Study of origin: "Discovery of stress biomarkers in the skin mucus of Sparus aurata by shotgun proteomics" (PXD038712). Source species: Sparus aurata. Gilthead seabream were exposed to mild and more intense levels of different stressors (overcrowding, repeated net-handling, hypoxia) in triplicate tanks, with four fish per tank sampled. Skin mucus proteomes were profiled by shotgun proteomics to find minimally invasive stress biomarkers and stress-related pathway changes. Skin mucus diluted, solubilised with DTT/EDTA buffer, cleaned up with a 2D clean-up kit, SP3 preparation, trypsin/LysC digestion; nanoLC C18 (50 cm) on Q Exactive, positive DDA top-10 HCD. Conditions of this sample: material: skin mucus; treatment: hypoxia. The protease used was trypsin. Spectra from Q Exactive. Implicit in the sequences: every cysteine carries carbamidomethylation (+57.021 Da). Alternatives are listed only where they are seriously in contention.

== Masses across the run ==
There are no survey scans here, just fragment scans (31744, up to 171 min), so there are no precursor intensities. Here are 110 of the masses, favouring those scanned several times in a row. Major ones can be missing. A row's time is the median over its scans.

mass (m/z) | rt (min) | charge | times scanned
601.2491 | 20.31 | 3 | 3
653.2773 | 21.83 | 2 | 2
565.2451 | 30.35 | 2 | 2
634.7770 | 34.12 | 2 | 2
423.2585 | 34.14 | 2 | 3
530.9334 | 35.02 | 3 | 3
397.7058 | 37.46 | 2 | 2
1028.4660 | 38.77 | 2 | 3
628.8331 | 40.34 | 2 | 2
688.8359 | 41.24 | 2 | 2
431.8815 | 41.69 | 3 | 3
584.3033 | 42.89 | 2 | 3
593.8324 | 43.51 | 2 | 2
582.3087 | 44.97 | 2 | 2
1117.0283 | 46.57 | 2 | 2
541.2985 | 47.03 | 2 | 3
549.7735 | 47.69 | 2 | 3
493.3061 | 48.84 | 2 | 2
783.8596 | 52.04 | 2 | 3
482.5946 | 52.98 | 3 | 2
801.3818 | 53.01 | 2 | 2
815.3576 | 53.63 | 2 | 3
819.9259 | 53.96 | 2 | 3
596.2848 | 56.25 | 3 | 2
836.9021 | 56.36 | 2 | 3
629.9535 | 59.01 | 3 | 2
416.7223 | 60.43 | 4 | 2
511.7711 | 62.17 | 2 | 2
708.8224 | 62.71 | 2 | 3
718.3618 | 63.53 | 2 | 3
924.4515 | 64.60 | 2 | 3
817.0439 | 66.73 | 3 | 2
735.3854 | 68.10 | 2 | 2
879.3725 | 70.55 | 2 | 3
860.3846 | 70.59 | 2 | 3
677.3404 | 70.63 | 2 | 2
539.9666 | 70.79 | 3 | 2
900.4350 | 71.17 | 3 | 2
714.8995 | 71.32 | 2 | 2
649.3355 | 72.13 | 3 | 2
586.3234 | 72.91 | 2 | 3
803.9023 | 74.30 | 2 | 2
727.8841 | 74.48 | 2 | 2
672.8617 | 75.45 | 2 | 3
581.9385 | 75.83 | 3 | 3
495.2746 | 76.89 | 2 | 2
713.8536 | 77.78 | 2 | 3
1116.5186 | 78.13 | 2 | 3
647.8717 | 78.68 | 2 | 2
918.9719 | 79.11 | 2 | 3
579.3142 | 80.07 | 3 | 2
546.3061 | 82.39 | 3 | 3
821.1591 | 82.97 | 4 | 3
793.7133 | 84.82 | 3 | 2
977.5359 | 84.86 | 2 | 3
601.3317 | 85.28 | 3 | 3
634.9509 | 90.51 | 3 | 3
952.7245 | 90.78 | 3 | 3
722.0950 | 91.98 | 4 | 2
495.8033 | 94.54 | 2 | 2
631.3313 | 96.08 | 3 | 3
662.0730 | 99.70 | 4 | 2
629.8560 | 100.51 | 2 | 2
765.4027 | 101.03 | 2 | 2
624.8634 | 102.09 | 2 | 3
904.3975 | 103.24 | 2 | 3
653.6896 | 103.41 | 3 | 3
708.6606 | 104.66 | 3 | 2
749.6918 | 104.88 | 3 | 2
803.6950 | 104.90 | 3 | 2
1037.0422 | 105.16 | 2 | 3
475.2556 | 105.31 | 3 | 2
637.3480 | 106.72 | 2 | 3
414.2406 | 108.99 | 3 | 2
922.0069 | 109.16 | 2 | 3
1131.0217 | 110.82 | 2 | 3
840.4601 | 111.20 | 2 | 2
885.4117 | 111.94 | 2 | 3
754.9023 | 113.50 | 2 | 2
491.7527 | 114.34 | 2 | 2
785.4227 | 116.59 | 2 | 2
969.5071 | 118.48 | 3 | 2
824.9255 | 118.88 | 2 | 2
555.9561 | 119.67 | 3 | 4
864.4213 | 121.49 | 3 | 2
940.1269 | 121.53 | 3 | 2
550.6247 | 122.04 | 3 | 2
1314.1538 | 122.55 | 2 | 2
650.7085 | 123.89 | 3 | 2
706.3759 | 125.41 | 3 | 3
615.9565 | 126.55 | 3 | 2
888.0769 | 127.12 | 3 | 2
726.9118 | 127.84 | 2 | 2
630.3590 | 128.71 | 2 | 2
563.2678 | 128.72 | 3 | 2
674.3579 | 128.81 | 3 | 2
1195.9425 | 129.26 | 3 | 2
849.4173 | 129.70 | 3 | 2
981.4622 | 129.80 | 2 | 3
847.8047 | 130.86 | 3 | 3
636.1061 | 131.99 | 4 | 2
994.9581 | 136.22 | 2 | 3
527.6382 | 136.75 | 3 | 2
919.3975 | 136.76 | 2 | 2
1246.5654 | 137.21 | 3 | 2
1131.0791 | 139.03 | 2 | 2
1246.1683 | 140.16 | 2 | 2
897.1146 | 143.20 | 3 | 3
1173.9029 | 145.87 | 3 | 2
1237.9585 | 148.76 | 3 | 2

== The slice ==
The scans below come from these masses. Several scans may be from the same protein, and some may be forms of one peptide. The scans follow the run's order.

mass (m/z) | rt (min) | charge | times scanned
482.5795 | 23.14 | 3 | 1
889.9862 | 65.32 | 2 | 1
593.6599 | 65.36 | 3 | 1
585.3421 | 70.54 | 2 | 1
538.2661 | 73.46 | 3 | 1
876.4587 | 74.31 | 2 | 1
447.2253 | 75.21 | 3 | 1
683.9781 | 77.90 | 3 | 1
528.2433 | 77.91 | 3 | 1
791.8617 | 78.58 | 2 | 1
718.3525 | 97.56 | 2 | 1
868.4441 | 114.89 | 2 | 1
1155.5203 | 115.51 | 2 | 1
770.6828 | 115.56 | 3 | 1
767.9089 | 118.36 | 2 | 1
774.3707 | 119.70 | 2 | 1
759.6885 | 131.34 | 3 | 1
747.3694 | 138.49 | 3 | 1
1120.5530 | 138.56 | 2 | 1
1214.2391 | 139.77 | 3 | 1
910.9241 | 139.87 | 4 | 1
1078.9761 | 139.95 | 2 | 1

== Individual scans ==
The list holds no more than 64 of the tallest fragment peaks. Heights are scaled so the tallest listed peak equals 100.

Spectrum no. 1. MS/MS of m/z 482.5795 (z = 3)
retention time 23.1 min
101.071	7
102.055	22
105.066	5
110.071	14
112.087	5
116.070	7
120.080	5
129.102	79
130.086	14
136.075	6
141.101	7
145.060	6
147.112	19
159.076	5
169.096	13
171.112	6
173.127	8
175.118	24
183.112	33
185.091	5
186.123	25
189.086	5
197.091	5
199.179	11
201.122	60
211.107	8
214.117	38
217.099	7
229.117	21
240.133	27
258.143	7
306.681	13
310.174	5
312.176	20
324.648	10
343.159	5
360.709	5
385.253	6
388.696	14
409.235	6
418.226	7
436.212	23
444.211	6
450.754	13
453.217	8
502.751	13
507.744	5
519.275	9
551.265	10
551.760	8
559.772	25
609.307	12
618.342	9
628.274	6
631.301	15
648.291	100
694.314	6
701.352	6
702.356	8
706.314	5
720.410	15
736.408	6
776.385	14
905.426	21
Annotated peaks: y1 +R (175.118) | y4 +SSS (436.212) | y6 +PD (648.291) | y6++ (324.648) | y7 +K (776.385) | y7++ (388.696) | y8 +E (905.426) | y8++ (453.217) | y9++ +V (502.751) | y10++ +N (559.772) | y11++ +V (609.307) | b2 +EV (229.117) | y8-H2O++ (444.211) | b2-H2O (211.107) | b3-H2O (310.174) | a1 (102.055) | a2 (201.122) | internal VN-CO (186.123) | internal VN (214.117) | internal EK-H2O (240.133) | internal EK (258.143) | internal NVE (343.159) | Imm-R-NH3 (112.087)
Rank 1: EVVNVEKPDSSSR
ID confidence: 0.99
Also possible: none in contention

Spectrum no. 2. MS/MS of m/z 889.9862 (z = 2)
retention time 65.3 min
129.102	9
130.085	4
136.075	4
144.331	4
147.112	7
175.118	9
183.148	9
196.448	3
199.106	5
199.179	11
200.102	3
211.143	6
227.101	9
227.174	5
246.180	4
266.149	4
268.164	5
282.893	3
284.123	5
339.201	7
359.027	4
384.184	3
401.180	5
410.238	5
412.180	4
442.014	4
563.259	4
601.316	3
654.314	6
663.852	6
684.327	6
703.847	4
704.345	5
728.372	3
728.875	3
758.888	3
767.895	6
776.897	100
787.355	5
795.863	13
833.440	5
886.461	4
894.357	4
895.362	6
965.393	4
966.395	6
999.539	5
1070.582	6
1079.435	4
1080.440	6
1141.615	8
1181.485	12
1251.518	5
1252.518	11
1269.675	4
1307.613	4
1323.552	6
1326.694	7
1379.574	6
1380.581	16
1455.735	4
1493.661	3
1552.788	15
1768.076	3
Annotated peaks: y1 +K (147.112) | y2 +V (246.180) | y5 +PEE (601.316) | y7 +ER (886.461) | y8 +L (999.539) | y9 +A (1070.582) | y10 +A (1141.615) | y12 +GA (1269.675) | y13 +G (1326.694) | y13++ (663.852) | y14 +E (1455.735) | y14++ (728.372) | y15 +P (1552.788) | y15++ (776.897) | y16++ +I (833.440) | b2 +LI (227.174) | y1-H2O (129.102) | y1-NH3 (130.085) | y15-H2O++ (767.895) | b15-NH3++ (758.888) | a2 (199.179) | internal IP-CO (183.148) | internal PE-CO (199.106) | internal GAA (200.102) | internal IP (211.143) | internal PE (227.101) | internal PEG (284.123) | internal PEGGA (412.180) | y14++ isotope (728.875)
Rank 1: LIPEGGAAALERPEEVK
ID confidence: 0.99
Also possible: none in contention
Probable second peptide in the scan: VSPLGAATNASEDQMER/2 at m/z 888.42, with y1 (175.118) | y4 (563.259) | y7 (894.357) | y8 (965.393) | y9 (1079.435) | y11 (1251.518) | y13 (1379.574)

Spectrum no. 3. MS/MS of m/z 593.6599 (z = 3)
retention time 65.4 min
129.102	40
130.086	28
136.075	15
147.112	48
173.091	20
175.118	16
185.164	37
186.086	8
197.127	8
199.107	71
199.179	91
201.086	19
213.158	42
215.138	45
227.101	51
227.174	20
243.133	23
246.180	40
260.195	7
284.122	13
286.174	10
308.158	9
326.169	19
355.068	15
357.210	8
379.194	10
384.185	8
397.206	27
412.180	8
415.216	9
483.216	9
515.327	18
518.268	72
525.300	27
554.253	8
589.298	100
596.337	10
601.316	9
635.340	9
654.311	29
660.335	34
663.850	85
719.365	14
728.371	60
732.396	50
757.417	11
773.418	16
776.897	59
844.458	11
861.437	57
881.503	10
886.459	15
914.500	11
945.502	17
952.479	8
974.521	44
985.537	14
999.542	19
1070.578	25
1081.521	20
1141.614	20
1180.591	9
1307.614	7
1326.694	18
Same neutral mass as scan 2, at another charge and at about the same time. The peaks in common include scan 2's y7, y8, y9, y10, y13, y13++, y14++ and y15++.
Annotated peaks: y1 +K (147.112) | y2 +V (246.180) | y5 +PEE (601.316) | y6 +R (757.417) | y7 +E (886.459) | y8 +L (999.542) | y9 +A (1070.578) | y10 +A (1141.614) | y12++ +GA (635.340) | y13 +G (1326.694) | y13++ (663.850) | y14++ +E (728.371) | y15++ +P (776.897) | y15+++ (518.268) | b2 +LI (227.174) | y1-H2O (129.102) | y1-NH3 (130.086) | y3-H2O (357.210) | y14-H2O++ (719.365) | a2 (199.179) | internal GGA (186.086) | internal PEG (284.122) | internal IPEG (397.206) | internal PEGGA (412.180) | internal PEGGAA (483.216)
Rank 1: LIPEGGAAALERPEEVK
ID confidence: 0.99
Also possible: none in contention
Probable second peptide in the scan: EITALAPPTM(+15.99)K/2 at m/z 594.32, with b2 (243.133) | b4 (415.216) | y5 (589.298) | y6 (660.335) | y7 (773.418) | y8 (844.458) | y9 (945.502)

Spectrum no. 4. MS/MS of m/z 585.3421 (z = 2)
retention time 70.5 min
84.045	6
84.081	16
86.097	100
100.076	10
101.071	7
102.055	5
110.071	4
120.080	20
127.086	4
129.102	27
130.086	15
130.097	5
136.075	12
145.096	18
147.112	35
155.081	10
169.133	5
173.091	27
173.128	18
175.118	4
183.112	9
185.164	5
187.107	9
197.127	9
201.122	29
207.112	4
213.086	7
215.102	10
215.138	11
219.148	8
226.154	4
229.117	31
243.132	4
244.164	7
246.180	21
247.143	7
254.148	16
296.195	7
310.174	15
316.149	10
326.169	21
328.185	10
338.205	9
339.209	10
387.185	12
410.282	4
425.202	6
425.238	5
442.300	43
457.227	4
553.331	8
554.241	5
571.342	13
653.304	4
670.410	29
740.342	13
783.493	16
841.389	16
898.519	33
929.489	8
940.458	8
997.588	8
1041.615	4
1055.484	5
Annotated peaks: y1 +K (147.112) | y2 +V (246.180) | y4 +PV (442.300) | y5 +E (571.342) | y6 +V (670.410) | y7 +I (783.493) | y8 +D (898.519) | y9 +V (997.588) | b2 +AT (173.091) | b4 +VD (387.185) | y1-H2O (129.102) | y1-NH3 (130.086) | y5-H2O (553.331) | b2-H2O (155.081) | b3-H2O (254.148) | a2 (145.096) | a3 (244.164) | internal PV-CO (169.133) | internal TV-CO (173.128) | internal TV-H2O (183.112) | internal VD-CO (187.107) | internal PV (197.127) | internal TV (201.122) | internal VD (215.102) | internal DI (229.117) | internal PVV (296.195) | internal TVD (316.149) | internal VEP (326.169) | internal VDI (328.185) | internal VEPV (425.238) | internal DIVE (457.227) | Imm-E-H2O (84.045) | Imm-K-NH3 (84.081) | Imm-L/I (86.097) | Imm-E (102.055)
Rank 1: ATVDIVEPVVK
ID confidence: 0.99
Also possible: none in contention

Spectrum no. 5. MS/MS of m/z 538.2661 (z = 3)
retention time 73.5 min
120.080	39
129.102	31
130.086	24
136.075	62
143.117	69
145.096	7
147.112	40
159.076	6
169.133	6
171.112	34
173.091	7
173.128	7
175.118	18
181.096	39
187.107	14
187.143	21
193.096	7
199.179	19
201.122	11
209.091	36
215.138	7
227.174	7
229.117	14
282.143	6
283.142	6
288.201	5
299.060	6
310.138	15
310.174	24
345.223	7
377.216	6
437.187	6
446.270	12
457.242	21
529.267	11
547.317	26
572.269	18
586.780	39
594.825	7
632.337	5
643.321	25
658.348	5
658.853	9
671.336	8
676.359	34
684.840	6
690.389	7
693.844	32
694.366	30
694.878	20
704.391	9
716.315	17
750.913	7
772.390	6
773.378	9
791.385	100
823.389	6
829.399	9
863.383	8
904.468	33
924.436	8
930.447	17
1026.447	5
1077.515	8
Annotated peaks: y1 +K (147.112) | y2 +Y (310.174) | y3 +F (457.242) | y4 +D (572.269) | y5 +V (671.336) | y6 +T (772.390) | y8++ +RE (529.267) | y9++ +D (586.780) | y10++ +L (643.321) | y11++ +T (693.844) | y1-H2O (129.102) | y1-NH3 (130.086) | y11-H2O++ (684.840) | b2-H2O (209.091) | b3-H2O (310.138) | b7-H2O (823.389) | b8-H2O (924.436) | Imm-F (120.080) | Imm-Y (136.075)
Rank 1: EPTLDRETVDFYK
ID confidence: 0.99
Also possible: none in contention

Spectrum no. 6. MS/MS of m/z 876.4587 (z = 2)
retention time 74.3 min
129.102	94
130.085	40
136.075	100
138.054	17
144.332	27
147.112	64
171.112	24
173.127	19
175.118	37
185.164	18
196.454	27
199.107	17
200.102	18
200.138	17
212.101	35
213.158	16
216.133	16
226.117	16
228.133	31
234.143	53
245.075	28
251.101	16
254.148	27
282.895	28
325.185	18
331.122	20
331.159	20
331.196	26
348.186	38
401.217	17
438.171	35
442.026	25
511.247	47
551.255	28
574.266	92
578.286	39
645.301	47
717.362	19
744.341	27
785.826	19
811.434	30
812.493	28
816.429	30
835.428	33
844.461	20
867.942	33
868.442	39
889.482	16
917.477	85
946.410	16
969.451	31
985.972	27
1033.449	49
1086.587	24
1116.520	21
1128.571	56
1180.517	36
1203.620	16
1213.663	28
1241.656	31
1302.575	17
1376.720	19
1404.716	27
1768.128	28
Annotated peaks: y1 +K (147.112) | y2 +S (234.143) | y3 +N (348.186) | y4 +Y (511.247) | y7 +PNI (835.428) | b6 (717.362) | b7 +V (816.429) | b8 +T (917.477) | b10 +PN (1128.571) | b11 +I (1241.656) | b12 +Y (1404.716) | y1-H2O (129.102) | y1-NH3 (130.085) | y2-H2O (216.133) | y3-NH3 (331.159) | a8 (889.482) | a11 (1213.663) | a12 (1376.720) | precursor-NH3++ (867.942) | internal PNI (325.185) | Imm-Y (136.075) | precursor-NH3++ isotope (868.442)
Rank 1: RGFQEVVTPNIYNSK
ID confidence: 0.99
Also possible: none in contention

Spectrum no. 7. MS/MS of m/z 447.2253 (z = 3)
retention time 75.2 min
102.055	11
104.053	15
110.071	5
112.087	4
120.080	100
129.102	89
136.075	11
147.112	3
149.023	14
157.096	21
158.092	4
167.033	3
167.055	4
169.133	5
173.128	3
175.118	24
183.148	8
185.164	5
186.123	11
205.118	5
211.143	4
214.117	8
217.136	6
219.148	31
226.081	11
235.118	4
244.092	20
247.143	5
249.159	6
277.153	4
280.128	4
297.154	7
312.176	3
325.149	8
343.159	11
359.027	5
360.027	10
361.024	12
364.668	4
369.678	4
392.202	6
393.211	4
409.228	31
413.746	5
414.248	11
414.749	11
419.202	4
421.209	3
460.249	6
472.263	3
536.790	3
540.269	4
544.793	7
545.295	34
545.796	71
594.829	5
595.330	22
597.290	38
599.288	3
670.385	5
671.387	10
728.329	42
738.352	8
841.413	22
Annotated peaks: y1 +R (175.118) | y2 +H (312.176) | y3 +P (409.228) | y3++ (205.118) | y4 +M (540.269) | y5 +G (597.290) | y6 +M (728.329) | y6++ (364.668) | y7 +I (841.413) | y7++ (421.209) | b2 +GV (157.096) | y1-NH3 (158.092) | y3-NH3 (392.202) | a2 (129.102) | internal VEN-H2O (325.149) | internal VEN (343.159) | Imm-E (102.055) | Imm-M (104.053) | Imm-H (110.071) | Imm-R-NH3 (112.087)
Rank 1: GVENVIMGMPHR
ID confidence: 0.99
Also possible: none in contention

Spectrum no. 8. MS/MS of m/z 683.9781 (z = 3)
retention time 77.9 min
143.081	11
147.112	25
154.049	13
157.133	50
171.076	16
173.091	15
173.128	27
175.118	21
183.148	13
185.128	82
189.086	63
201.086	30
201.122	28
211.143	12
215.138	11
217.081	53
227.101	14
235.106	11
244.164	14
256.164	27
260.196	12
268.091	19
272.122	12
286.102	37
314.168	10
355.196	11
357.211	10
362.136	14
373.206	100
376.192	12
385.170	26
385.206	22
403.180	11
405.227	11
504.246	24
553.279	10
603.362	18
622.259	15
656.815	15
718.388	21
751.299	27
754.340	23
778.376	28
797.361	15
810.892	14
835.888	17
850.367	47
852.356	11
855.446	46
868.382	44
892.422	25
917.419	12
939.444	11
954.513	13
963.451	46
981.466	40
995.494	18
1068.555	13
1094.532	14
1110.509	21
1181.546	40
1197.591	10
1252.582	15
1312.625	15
Annotated peaks: y1 +R (175.118) | y3 +VM (405.227) | y5 +VV (603.362) | y6 +D (718.388) | y7 +H (855.446) | y8 +V (954.513) | y9 +N (1068.555) | y10 +E (1197.591) | y11 +D (1312.625) | y11++ (656.815) | y14++ +GSV (778.376) | y15++ +D (835.888) | y16++ +Y (917.419) | b2 +SE (217.081) | b3-H2O (362.136) | a2 (189.086) | internal DVV (314.168)
Rank 1: SEYDGSVDENVHDVVVMR
ID confidence: 0.99
Also possible: none in contention

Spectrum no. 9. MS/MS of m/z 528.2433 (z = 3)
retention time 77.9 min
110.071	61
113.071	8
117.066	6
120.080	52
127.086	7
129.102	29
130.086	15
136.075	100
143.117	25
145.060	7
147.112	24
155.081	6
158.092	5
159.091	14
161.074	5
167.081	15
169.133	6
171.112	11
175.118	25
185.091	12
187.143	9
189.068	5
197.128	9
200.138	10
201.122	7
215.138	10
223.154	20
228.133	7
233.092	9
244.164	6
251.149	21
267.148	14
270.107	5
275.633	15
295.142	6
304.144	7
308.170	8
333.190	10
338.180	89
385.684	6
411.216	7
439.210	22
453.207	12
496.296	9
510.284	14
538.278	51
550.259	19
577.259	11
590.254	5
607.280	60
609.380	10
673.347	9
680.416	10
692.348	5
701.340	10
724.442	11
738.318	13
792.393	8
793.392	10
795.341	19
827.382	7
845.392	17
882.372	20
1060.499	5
Annotated peaks: y1 +R (175.118) | y2 +Y (338.180) | y3 +D (453.207) | y4 +P (550.259) | y4++ (275.633) | y5 +G (607.280) | y5++ (304.144) | y6 +M (738.318) | y7 +G (795.341) | y8 +S (882.372) | b2 +HI (251.149) | b3 +G (308.170) | b4 +M (439.210) | b5 +V (538.278) | b6 +Y (701.340) | b8 +SG (845.392) | y1-NH3 (158.092) | y5-NH3 (590.254) | y5-H2O++ (295.142) | b7-H2O++ (385.684) | b8-H2O (827.382) | a2 (223.154) | a4 (411.216) | a5 (510.284) | a6 (673.347) | internal SG-CO (117.066) | internal GP-CO (127.086) | internal IG-CO (143.117) | internal SG (145.060) | internal GP (155.081) | internal GM-CO (161.074) | internal IG (171.112) | internal GM (189.068) | internal GPD (270.107) | Imm-H (110.071) | Imm-Y (136.075)
Rank 1: HIGMVYSGMGPDYR
ID confidence: 0.99
Also possible: none in contention

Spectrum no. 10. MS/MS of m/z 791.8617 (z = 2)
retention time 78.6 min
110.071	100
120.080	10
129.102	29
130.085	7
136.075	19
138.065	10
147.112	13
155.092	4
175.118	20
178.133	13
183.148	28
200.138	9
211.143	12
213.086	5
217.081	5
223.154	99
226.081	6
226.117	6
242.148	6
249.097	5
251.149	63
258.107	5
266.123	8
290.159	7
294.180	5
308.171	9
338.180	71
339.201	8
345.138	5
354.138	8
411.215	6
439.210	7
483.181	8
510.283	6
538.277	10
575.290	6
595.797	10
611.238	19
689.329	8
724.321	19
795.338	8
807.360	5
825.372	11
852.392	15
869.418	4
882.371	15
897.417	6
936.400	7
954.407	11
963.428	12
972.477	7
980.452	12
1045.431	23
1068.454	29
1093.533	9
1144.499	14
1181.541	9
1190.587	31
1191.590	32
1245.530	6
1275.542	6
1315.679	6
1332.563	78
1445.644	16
The same neutral mass as scan 9, in a different charge state. Recurring here: scan 9's b2, b3, b4, b5, y1, y2, y7 and y8.
Annotated peaks: y1 +R (175.118) | y2 +Y (338.180) | y7 (795.338) | y8 +S (882.371) | y9 +Y (1045.431) | y10 +V (1144.499) | y11 +M (1275.542) | y12 +G (1332.563) | y13 +I (1445.644) | b2 +HI (251.149) | b3 +G (308.171) | b4 +M (439.210) | b5 +V (538.277) | b12 (1245.530) | b3-H2O (290.159) | a2 (223.154) | a4 (411.215) | a5 (510.283) | internal PD (213.086) | Imm-H (110.071) | Imm-Y (136.075)
Rank 1: HIGMVYSGMGPDYR
ID confidence: 0.99
Also possible: none in contention
Probable second peptide in the scan: SEHEQLTENIPIQYNSGHFK/3 at m/z 791.05, with y1 (147.112) | b2 (217.081) | y2 (294.180) | b3 (354.138) | b4 (483.181) | y5 (575.290) | b5 (611.238) | y6 (689.329) | b6 (724.321) | b7 (825.372) | y7 (852.392) | b8 (954.407) | y8 (980.452) | b9 (1068.454) | y9 (1093.533) | b10 (1181.541) | y10 (1190.587)

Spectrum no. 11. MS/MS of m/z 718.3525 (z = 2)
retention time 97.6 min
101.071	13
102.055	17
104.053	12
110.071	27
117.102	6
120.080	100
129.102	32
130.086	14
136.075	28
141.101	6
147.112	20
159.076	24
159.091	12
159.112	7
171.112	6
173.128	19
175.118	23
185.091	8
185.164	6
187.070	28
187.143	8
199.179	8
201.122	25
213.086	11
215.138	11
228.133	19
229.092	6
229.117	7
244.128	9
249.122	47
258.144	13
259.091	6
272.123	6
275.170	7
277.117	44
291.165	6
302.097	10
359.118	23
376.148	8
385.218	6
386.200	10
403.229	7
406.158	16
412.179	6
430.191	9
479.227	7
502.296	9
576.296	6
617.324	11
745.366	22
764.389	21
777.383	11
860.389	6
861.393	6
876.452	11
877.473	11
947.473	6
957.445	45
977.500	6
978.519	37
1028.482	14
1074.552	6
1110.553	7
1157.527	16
Annotated peaks: y1 +K (147.112) | y2 +Q (275.170) | y3 +Q (403.229) | y4 +V (502.296) | y5 +D (617.324) | y6 +F (764.389) | y7 +L (877.473) | y8 +T (978.519) | b2 +DA (187.070) | b3 +D (302.097) | b4 +G (359.118) | y1-H2O (129.102) | y1-NH3 (130.086) | y2-NH3 (258.144) | y3-H2O (385.218) | y3-NH3 (386.200) | a2 (159.076) | internal DGV (272.123) | Imm-Q (101.071) | Imm-F (120.080)
Rank 1: DADGVTLFDVQQK
ID confidence: 0.90
Also possible: none in contention

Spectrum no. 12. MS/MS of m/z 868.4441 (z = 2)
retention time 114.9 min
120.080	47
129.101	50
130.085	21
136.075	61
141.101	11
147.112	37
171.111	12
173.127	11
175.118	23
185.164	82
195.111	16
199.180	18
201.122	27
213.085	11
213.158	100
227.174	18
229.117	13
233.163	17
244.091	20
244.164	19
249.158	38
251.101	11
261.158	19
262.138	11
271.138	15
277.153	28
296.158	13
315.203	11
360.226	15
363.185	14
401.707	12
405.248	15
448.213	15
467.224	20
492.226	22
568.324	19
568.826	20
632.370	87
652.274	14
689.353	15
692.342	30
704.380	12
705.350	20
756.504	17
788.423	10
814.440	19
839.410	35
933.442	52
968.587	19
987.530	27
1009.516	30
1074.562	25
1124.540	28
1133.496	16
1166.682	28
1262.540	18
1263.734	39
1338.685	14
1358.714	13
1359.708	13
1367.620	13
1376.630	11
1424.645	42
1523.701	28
Annotated peaks: y1 +K (147.112) | y2 +D (262.138) | y3 +T (363.185) | y4 +E (492.226) | y6 +SI (692.342) | y7 +F (839.410) | y9 +GL (1009.516) | y10 +D (1124.540) | y12 +NE (1367.620) | y13 +G (1424.645) | y14 +V (1523.701) | b2 +IV (213.158) | y1-H2O (129.101) | y1-NH3 (130.085) | a2 (185.164) | internal VGN (271.138) | Imm-F (120.080)
Rank 1: IVVGNEDGLFSIETDK
ID confidence: 0.99
Also possible: none in contention
Probable second peptide in the scan: LYVGNLSPSVTVEDLK/2 at m/z 867.47, with b2 (277.153) | y6 (704.380) | y9 (987.530) | y10 (1074.562) | y13 (1358.714) | b13 (1359.708)

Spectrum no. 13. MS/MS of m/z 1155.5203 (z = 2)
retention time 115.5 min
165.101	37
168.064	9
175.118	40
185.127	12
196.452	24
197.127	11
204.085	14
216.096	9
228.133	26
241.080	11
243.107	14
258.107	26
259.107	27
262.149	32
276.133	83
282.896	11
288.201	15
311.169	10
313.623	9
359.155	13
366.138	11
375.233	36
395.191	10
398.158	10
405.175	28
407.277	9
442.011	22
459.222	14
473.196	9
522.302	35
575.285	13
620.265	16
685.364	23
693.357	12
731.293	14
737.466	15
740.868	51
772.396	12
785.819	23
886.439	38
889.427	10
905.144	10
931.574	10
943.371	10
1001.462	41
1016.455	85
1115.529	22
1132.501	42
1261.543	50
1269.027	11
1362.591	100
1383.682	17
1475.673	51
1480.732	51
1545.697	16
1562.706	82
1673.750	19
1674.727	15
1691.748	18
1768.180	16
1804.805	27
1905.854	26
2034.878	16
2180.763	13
Annotated peaks: y1 +R (175.118) | y2 +S (262.149) | y3 +L (375.233) | y4 +F (522.302) | y5 +Y (685.364) | y6 +S (772.396) | y7 +N (886.439) | y8 +D (1001.462) | y9 +M (1132.501) | y10 +E (1261.543) | y11 +T (1362.591) | y12 +L (1475.673) | y13 +S (1562.706) | y15 +NQ (1804.805) | y16 +T (1905.854) | y17 +E (2034.878) | b2 +FQ (276.133) | b3 +E (405.175) | b5 +TN (620.265) | y14-NH3 (1673.750) | b2-NH3 (259.107) | b6-NH3 (731.293) | internal TN (216.096) | internal NQ (243.107) | internal QE (258.107) | internal QET (359.155) | internal QETN (473.196)
Rank 1: FQETNQSLTEMDNSYFLSR
ID confidence: 0.99
Also possible: none in contention

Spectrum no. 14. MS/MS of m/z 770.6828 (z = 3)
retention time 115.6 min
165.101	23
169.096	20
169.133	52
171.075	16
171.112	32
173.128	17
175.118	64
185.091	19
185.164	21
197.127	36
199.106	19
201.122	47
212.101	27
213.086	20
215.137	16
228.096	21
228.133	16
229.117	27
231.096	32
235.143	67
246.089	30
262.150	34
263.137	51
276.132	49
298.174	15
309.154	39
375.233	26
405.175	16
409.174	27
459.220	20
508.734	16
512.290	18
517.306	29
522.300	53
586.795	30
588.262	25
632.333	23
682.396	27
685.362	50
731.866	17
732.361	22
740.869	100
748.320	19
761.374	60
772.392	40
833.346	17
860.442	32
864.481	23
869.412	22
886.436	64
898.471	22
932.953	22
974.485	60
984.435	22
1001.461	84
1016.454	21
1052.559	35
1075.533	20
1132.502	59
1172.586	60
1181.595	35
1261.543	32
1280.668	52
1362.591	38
Same neutral mass as scan 13, in a different charge state and at about the same time. The peaks in common include scan 13's y4, y5, y6, y7, y8, y9, y10 and y11.
Annotated peaks: y1 +R (175.118) | y2 +S (262.150) | y3 +L (375.233) | y4 +F (522.300) | y5 +Y (685.362) | y6 +S (772.392) | y7 +N (886.436) | y8 +D (1001.461) | y9 +M (1132.502) | y10 +E (1261.543) | y11 +T (1362.591) | b2 +FQ (276.132) | b3 +E (405.175) | b6 +TNQ (748.320) | y7-NH3 (869.412) | y8-NH3 (984.435)
Rank 1: FQETNQSLTEMDNSYFLSR
ID confidence: 0.99
Also possible: none in contention

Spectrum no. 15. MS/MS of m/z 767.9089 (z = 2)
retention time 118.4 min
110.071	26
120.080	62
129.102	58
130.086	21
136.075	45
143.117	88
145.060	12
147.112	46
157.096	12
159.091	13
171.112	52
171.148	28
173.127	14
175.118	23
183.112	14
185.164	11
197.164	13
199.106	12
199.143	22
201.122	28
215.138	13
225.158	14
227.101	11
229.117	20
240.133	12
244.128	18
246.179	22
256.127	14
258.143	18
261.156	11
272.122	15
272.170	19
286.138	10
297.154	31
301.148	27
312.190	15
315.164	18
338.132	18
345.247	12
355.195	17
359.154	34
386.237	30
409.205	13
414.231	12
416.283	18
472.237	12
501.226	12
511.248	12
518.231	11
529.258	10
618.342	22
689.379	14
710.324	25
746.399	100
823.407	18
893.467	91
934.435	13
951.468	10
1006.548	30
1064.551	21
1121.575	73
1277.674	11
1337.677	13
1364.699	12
Annotated peaks: y1 +K (147.112) | y2 +V (246.179) | y3 +V (345.247) | y4 +A (416.283) | y6 +SD (618.342) | y7 +A (689.379) | y8 +G (746.399) | y9 +F (893.467) | y10 +L (1006.548) | y11 +D (1121.575) | y13 +GV (1277.674) | y14 +S (1364.699) | b2 +GI (171.112) | b3 +S (258.143) | b4 +G (315.164) | b5 +V (414.231) | b6 +D (529.258) | y1-H2O (129.102) | y1-NH3 (130.086) | b3-H2O (240.133) | b4-H2O (297.154) | b6-H2O (511.248) | a2 (143.117) | a5 (386.237) | internal SG (145.060) | internal GV (157.096) | internal VV-CO (171.148) | internal IS-CO (173.127) | internal IS-H2O (183.112) | internal VV (199.143) | internal IS (201.122) | internal DL (229.117) | internal SGV (244.128) | internal LF (261.156) | internal GVD (272.122) | internal DAV (286.138) | internal SGVD (359.154) | Imm-F (120.080)
Rank 1: GISGVDLFGASDAVVK
ID confidence: 0.99
Also possible: none in contention

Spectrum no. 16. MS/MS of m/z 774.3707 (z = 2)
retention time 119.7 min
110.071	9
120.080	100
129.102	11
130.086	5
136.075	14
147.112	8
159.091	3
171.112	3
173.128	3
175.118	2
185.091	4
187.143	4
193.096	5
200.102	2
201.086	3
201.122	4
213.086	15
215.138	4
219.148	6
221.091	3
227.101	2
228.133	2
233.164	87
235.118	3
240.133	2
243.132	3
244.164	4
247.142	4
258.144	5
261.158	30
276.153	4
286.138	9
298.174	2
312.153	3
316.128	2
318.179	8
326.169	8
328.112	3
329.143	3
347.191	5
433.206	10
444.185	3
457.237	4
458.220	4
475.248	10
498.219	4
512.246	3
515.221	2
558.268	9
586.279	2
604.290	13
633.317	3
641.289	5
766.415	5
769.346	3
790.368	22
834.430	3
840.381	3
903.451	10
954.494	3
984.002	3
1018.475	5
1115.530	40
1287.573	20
Annotated peaks: y1 +K (147.112) | y2 +E (276.153) | y3 +A (347.191) | y4 +Q (475.248) | y5 +E (604.290) | y6 +W (790.368) | y7 +I (903.451) | y8 +D (1018.475) | y9 +P (1115.530) | y9++ (558.268) | y11 +GD (1287.573) | b2 +FL (261.158) | b3 +G (318.179) | b4 +D (433.206) | y1-H2O (129.102) | y1-NH3 (130.086) | y2-H2O (258.144) | y4-H2O (457.237) | y4-NH3 (458.220) | y5-H2O (586.279) | b5-H2O (512.246) | a2 (233.164) | internal LG (171.112) | internal DP-CO (185.091) | internal QA (200.102) | internal AE (201.086) | internal DP (213.086) | internal LGD (286.138) | internal WE (316.128) | internal PDI (326.169) | internal DPD (328.112) | internal EQA (329.143) | internal WEQ (444.185) | internal WEQA (515.221) | internal PDIWE (641.289) | internal PDIWEQ (769.346) | Imm-F (120.080) | Imm-W (159.091)
Rank 1: FLGDPDIWEQAEK
ID confidence: 0.99
Also possible: none in contention

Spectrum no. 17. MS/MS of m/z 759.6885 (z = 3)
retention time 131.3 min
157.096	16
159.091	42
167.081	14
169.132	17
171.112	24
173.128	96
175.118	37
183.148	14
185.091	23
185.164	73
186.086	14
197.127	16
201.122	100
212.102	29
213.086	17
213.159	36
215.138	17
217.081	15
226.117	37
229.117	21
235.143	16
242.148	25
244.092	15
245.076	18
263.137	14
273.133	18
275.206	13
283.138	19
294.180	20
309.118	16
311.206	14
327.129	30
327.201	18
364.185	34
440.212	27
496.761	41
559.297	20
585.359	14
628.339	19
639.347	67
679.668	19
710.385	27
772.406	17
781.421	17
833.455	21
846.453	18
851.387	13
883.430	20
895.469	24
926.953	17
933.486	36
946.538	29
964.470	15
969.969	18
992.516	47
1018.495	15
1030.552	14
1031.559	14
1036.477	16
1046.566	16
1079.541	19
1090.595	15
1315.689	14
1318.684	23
Annotated peaks: y2 +FK (294.180) | y5 +PFT (639.347) | y6 +A (710.385) | y7 +A (781.421) | y8 +N (895.469) | y9 +P (992.516) | y9++ (496.761) | y10 +S (1079.541) | b2 +TV (201.122) | b3 +Y (364.185) | y4-NH3++ (263.137) | a2 (173.128) | internal PNA (283.138)
Rank 1: TVYVTGFDEDASPNAAPFTFK
ID confidence: 0.90
Also possible: none in contention

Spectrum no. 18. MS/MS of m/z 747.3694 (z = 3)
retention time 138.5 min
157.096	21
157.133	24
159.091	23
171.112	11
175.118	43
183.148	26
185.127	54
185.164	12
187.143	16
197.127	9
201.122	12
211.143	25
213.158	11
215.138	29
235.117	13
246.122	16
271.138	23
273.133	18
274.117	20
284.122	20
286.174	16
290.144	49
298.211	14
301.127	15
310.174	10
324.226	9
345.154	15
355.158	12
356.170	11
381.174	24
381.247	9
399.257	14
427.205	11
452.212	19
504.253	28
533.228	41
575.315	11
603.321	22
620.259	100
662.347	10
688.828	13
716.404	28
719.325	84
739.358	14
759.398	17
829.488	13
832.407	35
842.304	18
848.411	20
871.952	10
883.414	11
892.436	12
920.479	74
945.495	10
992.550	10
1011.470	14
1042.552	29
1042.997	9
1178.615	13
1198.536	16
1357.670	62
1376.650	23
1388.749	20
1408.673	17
Annotated peaks: y1 +R (175.118) | y2 +D (290.144) | y5 +GAD (533.228) | y6 +S (620.259) | y7 +V (719.325) | y8 +I (832.407) | y9 +L (945.495) | y10 +P (1042.552) | y13 +PSM (1357.670) | y17++ (892.436) | b2 +GV (157.096) | b3 +N (271.138) | b8 (883.414) | b11 +PSM (1198.536) | b13 +PL (1408.673) | y14-NH3++ (739.358) | y16-NH3++ (848.411) | internal PL-CO (183.148) | internal IV-CO (185.164) | internal PL (211.143) | internal IV (213.158) | internal HP (235.117) | internal NW-CO (273.133) | internal NW (301.127) | internal PLI (324.226) | internal AFH (356.170) | internal AAFH (427.205) | Imm-W (159.091)
Rank 1: GVNWAAFHPSMPLIVSGADDR
ID confidence: 0.99
Also possible: none in contention
Probable second peptide in the scan: LALTPPADAPIGEYILVGHYK/3 at m/z 746.74, with b2 (185.127) | b3 (298.211) | y2 (310.174) | b4 (399.257) | y4 (504.253) | y5 (603.321) | y6 (716.404) | y7 (829.488) | y8 (992.550) | y10 (1178.615) | y12 (1388.749)

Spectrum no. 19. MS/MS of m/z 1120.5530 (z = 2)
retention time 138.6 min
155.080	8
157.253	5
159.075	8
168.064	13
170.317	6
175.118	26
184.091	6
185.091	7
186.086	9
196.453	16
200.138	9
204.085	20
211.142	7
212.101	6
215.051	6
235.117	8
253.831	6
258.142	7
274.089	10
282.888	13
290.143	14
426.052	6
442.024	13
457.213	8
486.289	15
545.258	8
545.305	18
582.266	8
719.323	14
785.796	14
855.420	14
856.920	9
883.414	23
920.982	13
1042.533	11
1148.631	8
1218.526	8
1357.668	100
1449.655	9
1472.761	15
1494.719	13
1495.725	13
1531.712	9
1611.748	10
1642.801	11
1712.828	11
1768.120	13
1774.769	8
The same neutral mass as scan 18, in a different charge state and at about the same time. Shared peaks include scan 18's b8, y1, y2, y7, y10 and y13.
Annotated peaks: y1 +R (175.118) | y2 +D (290.143) | y7 (719.323) | y10 +PLI (1042.533) | y13 +PSM (1357.668) | y14 +H (1494.719) | y16 +AF (1712.828) | y16++ (856.920) | b4 (457.213) | b8 (883.414) | b6-NH3 (582.266) | a8 (855.420) | y14 isotope (1495.725)
Rank 1: GVNWAAFHPSMPLIVSGADDR
ID confidence: 0.90
Also possible: none in contention

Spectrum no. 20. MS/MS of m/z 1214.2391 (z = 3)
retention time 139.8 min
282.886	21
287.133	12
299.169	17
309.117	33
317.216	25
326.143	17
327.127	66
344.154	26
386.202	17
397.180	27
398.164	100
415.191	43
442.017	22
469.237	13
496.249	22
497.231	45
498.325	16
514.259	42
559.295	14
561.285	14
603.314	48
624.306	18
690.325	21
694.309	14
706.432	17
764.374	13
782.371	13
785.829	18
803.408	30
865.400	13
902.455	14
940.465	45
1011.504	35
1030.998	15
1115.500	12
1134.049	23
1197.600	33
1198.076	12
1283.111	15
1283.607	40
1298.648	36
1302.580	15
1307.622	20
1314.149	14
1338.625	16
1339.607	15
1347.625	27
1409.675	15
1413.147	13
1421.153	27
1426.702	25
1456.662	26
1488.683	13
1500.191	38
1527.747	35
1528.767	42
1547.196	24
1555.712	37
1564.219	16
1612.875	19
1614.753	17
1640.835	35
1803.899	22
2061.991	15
Annotated peaks: y3 +AVK (317.216) | y5 +ED (561.285) | y6 +E (690.325) | y7 +L (803.408) | y8 +H (940.465) | y9 +A (1011.504) | y11 +SV (1197.600) | y12 +T (1298.648) | y13 +Q (1426.702) | y14 +T (1527.747) | y14++ (764.374) | y15 +L (1640.835) | y16 +Y (1803.899) | y16++ (902.455) | y18++ +QE (1030.998) | y23++ (1283.111) | y24++ +E (1347.625) | y25++ +F (1421.153) | y26++ +A (1456.662) | y27++ +S (1500.191) | y28++ +Q (1564.219) | b3 +QSQ (344.154) | b4 +A (415.191) | b5 +V (514.259) | y13-NH3 (1409.675) | y24-H2O++ (1338.625) | y28-NH3++ (1555.712) | b3-H2O (326.143) | b3-NH3 (327.127) | b4-H2O (397.180) | b4-NH3 (398.164) | b5-H2O (496.249) | b5-NH3 (497.231) | b6-H2O (624.306) | b8-H2O (782.371) | b11-H2O (1115.500) | internal SQA (287.133) | internal QAV (299.169) | internal SQAV (386.202) | y23++ isotope (1283.607)
Rank 1: QSQAVQSAFEGNEGFQEYLTQTSVAHLEEDAVK
ID confidence: 0.99
Also possible: none in contention

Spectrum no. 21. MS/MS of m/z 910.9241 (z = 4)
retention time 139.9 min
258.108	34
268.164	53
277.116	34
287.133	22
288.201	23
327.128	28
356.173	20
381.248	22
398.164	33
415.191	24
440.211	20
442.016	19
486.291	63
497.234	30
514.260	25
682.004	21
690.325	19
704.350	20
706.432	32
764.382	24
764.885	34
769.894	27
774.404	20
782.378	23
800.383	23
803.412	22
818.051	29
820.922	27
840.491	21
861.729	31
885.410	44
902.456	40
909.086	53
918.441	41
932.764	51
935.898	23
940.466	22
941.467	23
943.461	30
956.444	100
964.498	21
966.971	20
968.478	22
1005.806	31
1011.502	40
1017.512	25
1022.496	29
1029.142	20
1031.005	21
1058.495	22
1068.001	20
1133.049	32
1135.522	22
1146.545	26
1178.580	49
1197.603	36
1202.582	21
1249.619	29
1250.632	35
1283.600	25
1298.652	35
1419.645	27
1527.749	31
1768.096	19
The same neutral mass as scan 20, at another charge and at about the same time. Shared peaks include scan 20's y8, y9, y11, y12, y14, y14++, y16++ and y18++.
Annotated peaks: y6 (690.325) | y7 +L (803.412) | y8 +H (940.466) | y9 +A (1011.502) | y11 +SV (1197.603) | y12 +T (1298.652) | y14 +TQ (1527.749) | y14++ (764.382) | y15++ +L (820.922) | y16++ +Y (902.456) | y17++ +E (966.971) | y18++ +Q (1031.005) | y20++ +GF (1133.049) | b4 (415.191) | b5 +V (514.260) | b8 +QSA (800.383) | b26++ (1419.645) | y18-NH3++ (1022.496) | b3-NH3 (327.128) | b4-NH3 (398.164) | b5-NH3 (497.234) | b8-H2O (782.378) | b10-H2O (1058.495) | internal SQA (287.133) | y14++ isotope (764.885) | y8 isotope (941.467)
Rank 1: QSQAVQSAFEGNEGFQEYLTQTSVAHLEEDAVK
ID confidence: 0.90
Also possible: none in contention

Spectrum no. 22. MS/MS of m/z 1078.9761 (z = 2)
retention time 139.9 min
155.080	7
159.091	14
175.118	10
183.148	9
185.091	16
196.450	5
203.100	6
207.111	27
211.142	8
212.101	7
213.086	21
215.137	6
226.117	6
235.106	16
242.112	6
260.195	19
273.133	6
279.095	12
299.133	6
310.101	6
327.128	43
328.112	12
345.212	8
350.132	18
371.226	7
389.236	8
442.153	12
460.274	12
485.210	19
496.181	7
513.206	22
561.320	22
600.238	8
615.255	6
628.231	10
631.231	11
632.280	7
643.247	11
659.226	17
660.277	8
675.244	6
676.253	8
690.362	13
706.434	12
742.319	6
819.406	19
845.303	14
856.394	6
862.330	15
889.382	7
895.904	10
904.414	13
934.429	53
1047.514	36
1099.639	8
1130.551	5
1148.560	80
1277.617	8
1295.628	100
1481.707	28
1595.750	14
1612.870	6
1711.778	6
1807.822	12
Annotated peaks: y2 +IK (260.195) | y3 +E (389.236) | y4 +A (460.274) | y5 +T (561.320) | y6 +E (690.362) | y7 +E (819.406) | y8 +D (934.429) | y9 +I (1047.514) | y10 +T (1148.560) | y11 +F (1295.628) | y12 +W (1481.707) | y13 +N (1595.750) | y15 +PD (1807.822) | y15++ (904.414) | b2 +AY (235.106) | b3 +D (350.132) | b6 +PDN (676.253) | b7 +W (862.330) | y3-H2O (371.226) | y10-H2O (1130.551) | y11-H2O (1277.617) | y15-NH3++ (895.904) | b6-NH3 (659.226) | b7-NH3 (845.303) | a2 (207.111) | internal DP-CO (185.091) | internal DP (213.086) | internal TI (215.137) | internal YD (279.095) | internal PDN (327.128) | internal DPD (328.112) | internal DPDN (442.153) | internal PDNW (513.206) | internal PDNWF (660.277) | Imm-W (159.091)
Rank 1: AYDPDNWFTIDEETAEIK
ID confidence: 0.90
Also possible: none in contention

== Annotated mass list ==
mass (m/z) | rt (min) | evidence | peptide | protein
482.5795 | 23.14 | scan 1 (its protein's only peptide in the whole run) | EVVNVEKPDSSSR | TBC1D8B (rests on one peptide)
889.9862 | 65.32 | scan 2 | LIPEGGAAALERPEEVK | OGDH
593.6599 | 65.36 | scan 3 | LIPEGGAAALERPEEVK | OGDH
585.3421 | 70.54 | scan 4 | ATVDIVEPVVK | Uncharacterized LOC115591284 (A0A671UTC1)
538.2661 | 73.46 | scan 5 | EPTLDRETVDFYK | Uncharacterized LOC115591284 (A0A671UTC1)
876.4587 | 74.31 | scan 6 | RGFQEVVTPNIYNSK | TARS1
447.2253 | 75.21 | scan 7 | GVENVIMGMPHR | OGDH
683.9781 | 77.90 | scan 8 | SEYDGSVDENVHDVVVMR | Uncharacterized LOC115591284 (A0A671UTC1)
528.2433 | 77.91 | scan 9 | HIGMVYSGMGPDYR | PSMA2
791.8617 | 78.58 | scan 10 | HIGMVYSGMGPDYR | PSMA2
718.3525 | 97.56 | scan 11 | DADGVTLFDVQQK | COPA
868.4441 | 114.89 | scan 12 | IVVGNEDGLFSIETDK | Uncharacterized LOC115591284 (A0A671UTC1)
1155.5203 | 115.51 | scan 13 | FQETNQSLTEMDNSYFLSR | Uncharacterized LOC115591284 (A0A671UTC1)
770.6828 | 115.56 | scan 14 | FQETNQSLTEMDNSYFLSR | Uncharacterized LOC115591284 (A0A671UTC1)
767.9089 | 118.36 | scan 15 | GISGVDLFGASDAVVK | COPA
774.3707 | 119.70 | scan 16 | FLGDPDIWEQAEK | TARS1
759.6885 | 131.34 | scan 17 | TVYVTGFDEDASPNAAPFTFK | Uncharacterized LOC115591284 (A0A671UTC1)
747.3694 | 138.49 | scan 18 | GVNWAAFHPSMPLIVSGADDR | COPA
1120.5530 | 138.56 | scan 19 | GVNWAAFHPSMPLIVSGADDR | COPA
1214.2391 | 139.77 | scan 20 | QSQAVQSAFEGNEGFQEYLTQTSVAHLEEDAVK | Uncharacterized LOC115591284 (A0A671UTC1)
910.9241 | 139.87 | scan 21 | QSQAVQSAFEGNEGFQEYLTQTSVAHLEEDAVK | Uncharacterized LOC115591284 (A0A671UTC1)
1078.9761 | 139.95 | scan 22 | AYDPDNWFTIDEETAEIK | Uncharacterized LOC115591284 (A0A671UTC1)

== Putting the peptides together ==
- Scans 2, 3 and 7: 2 peptides of 2-oxoglutarate dehydrogenase complex component E1 (OGDH, A0A671TLQ0). These scans cover residues 332-343 and 914-930 of its 1054 residues.
- Scans 4, 5, 8, 12, 13, 14, 17, 20, 21 and 22: 8 peptides of Uncharacterized LOC115591284 (LOC115591284, A0A671UTC1). These scans cover residues 210-222, 260-277, 297-312, 550-567, 631-651, 847-865, 980-990 and 1500-1532 of its 2029 residues.
- Scans 6 and 16: 2 peptides of threonine--tRNA ligase (TARS1, A0A671XGP8). These scans cover residues 366-380 and 504-516 of its 722 residues.
- Scans 11, 15, 18 and 19: 3 peptides of Coatomer subunit alpha (COPA, A0A671W9R9). These scans cover residues 183-198, 207-227 and 468-480 of its 1222 residues.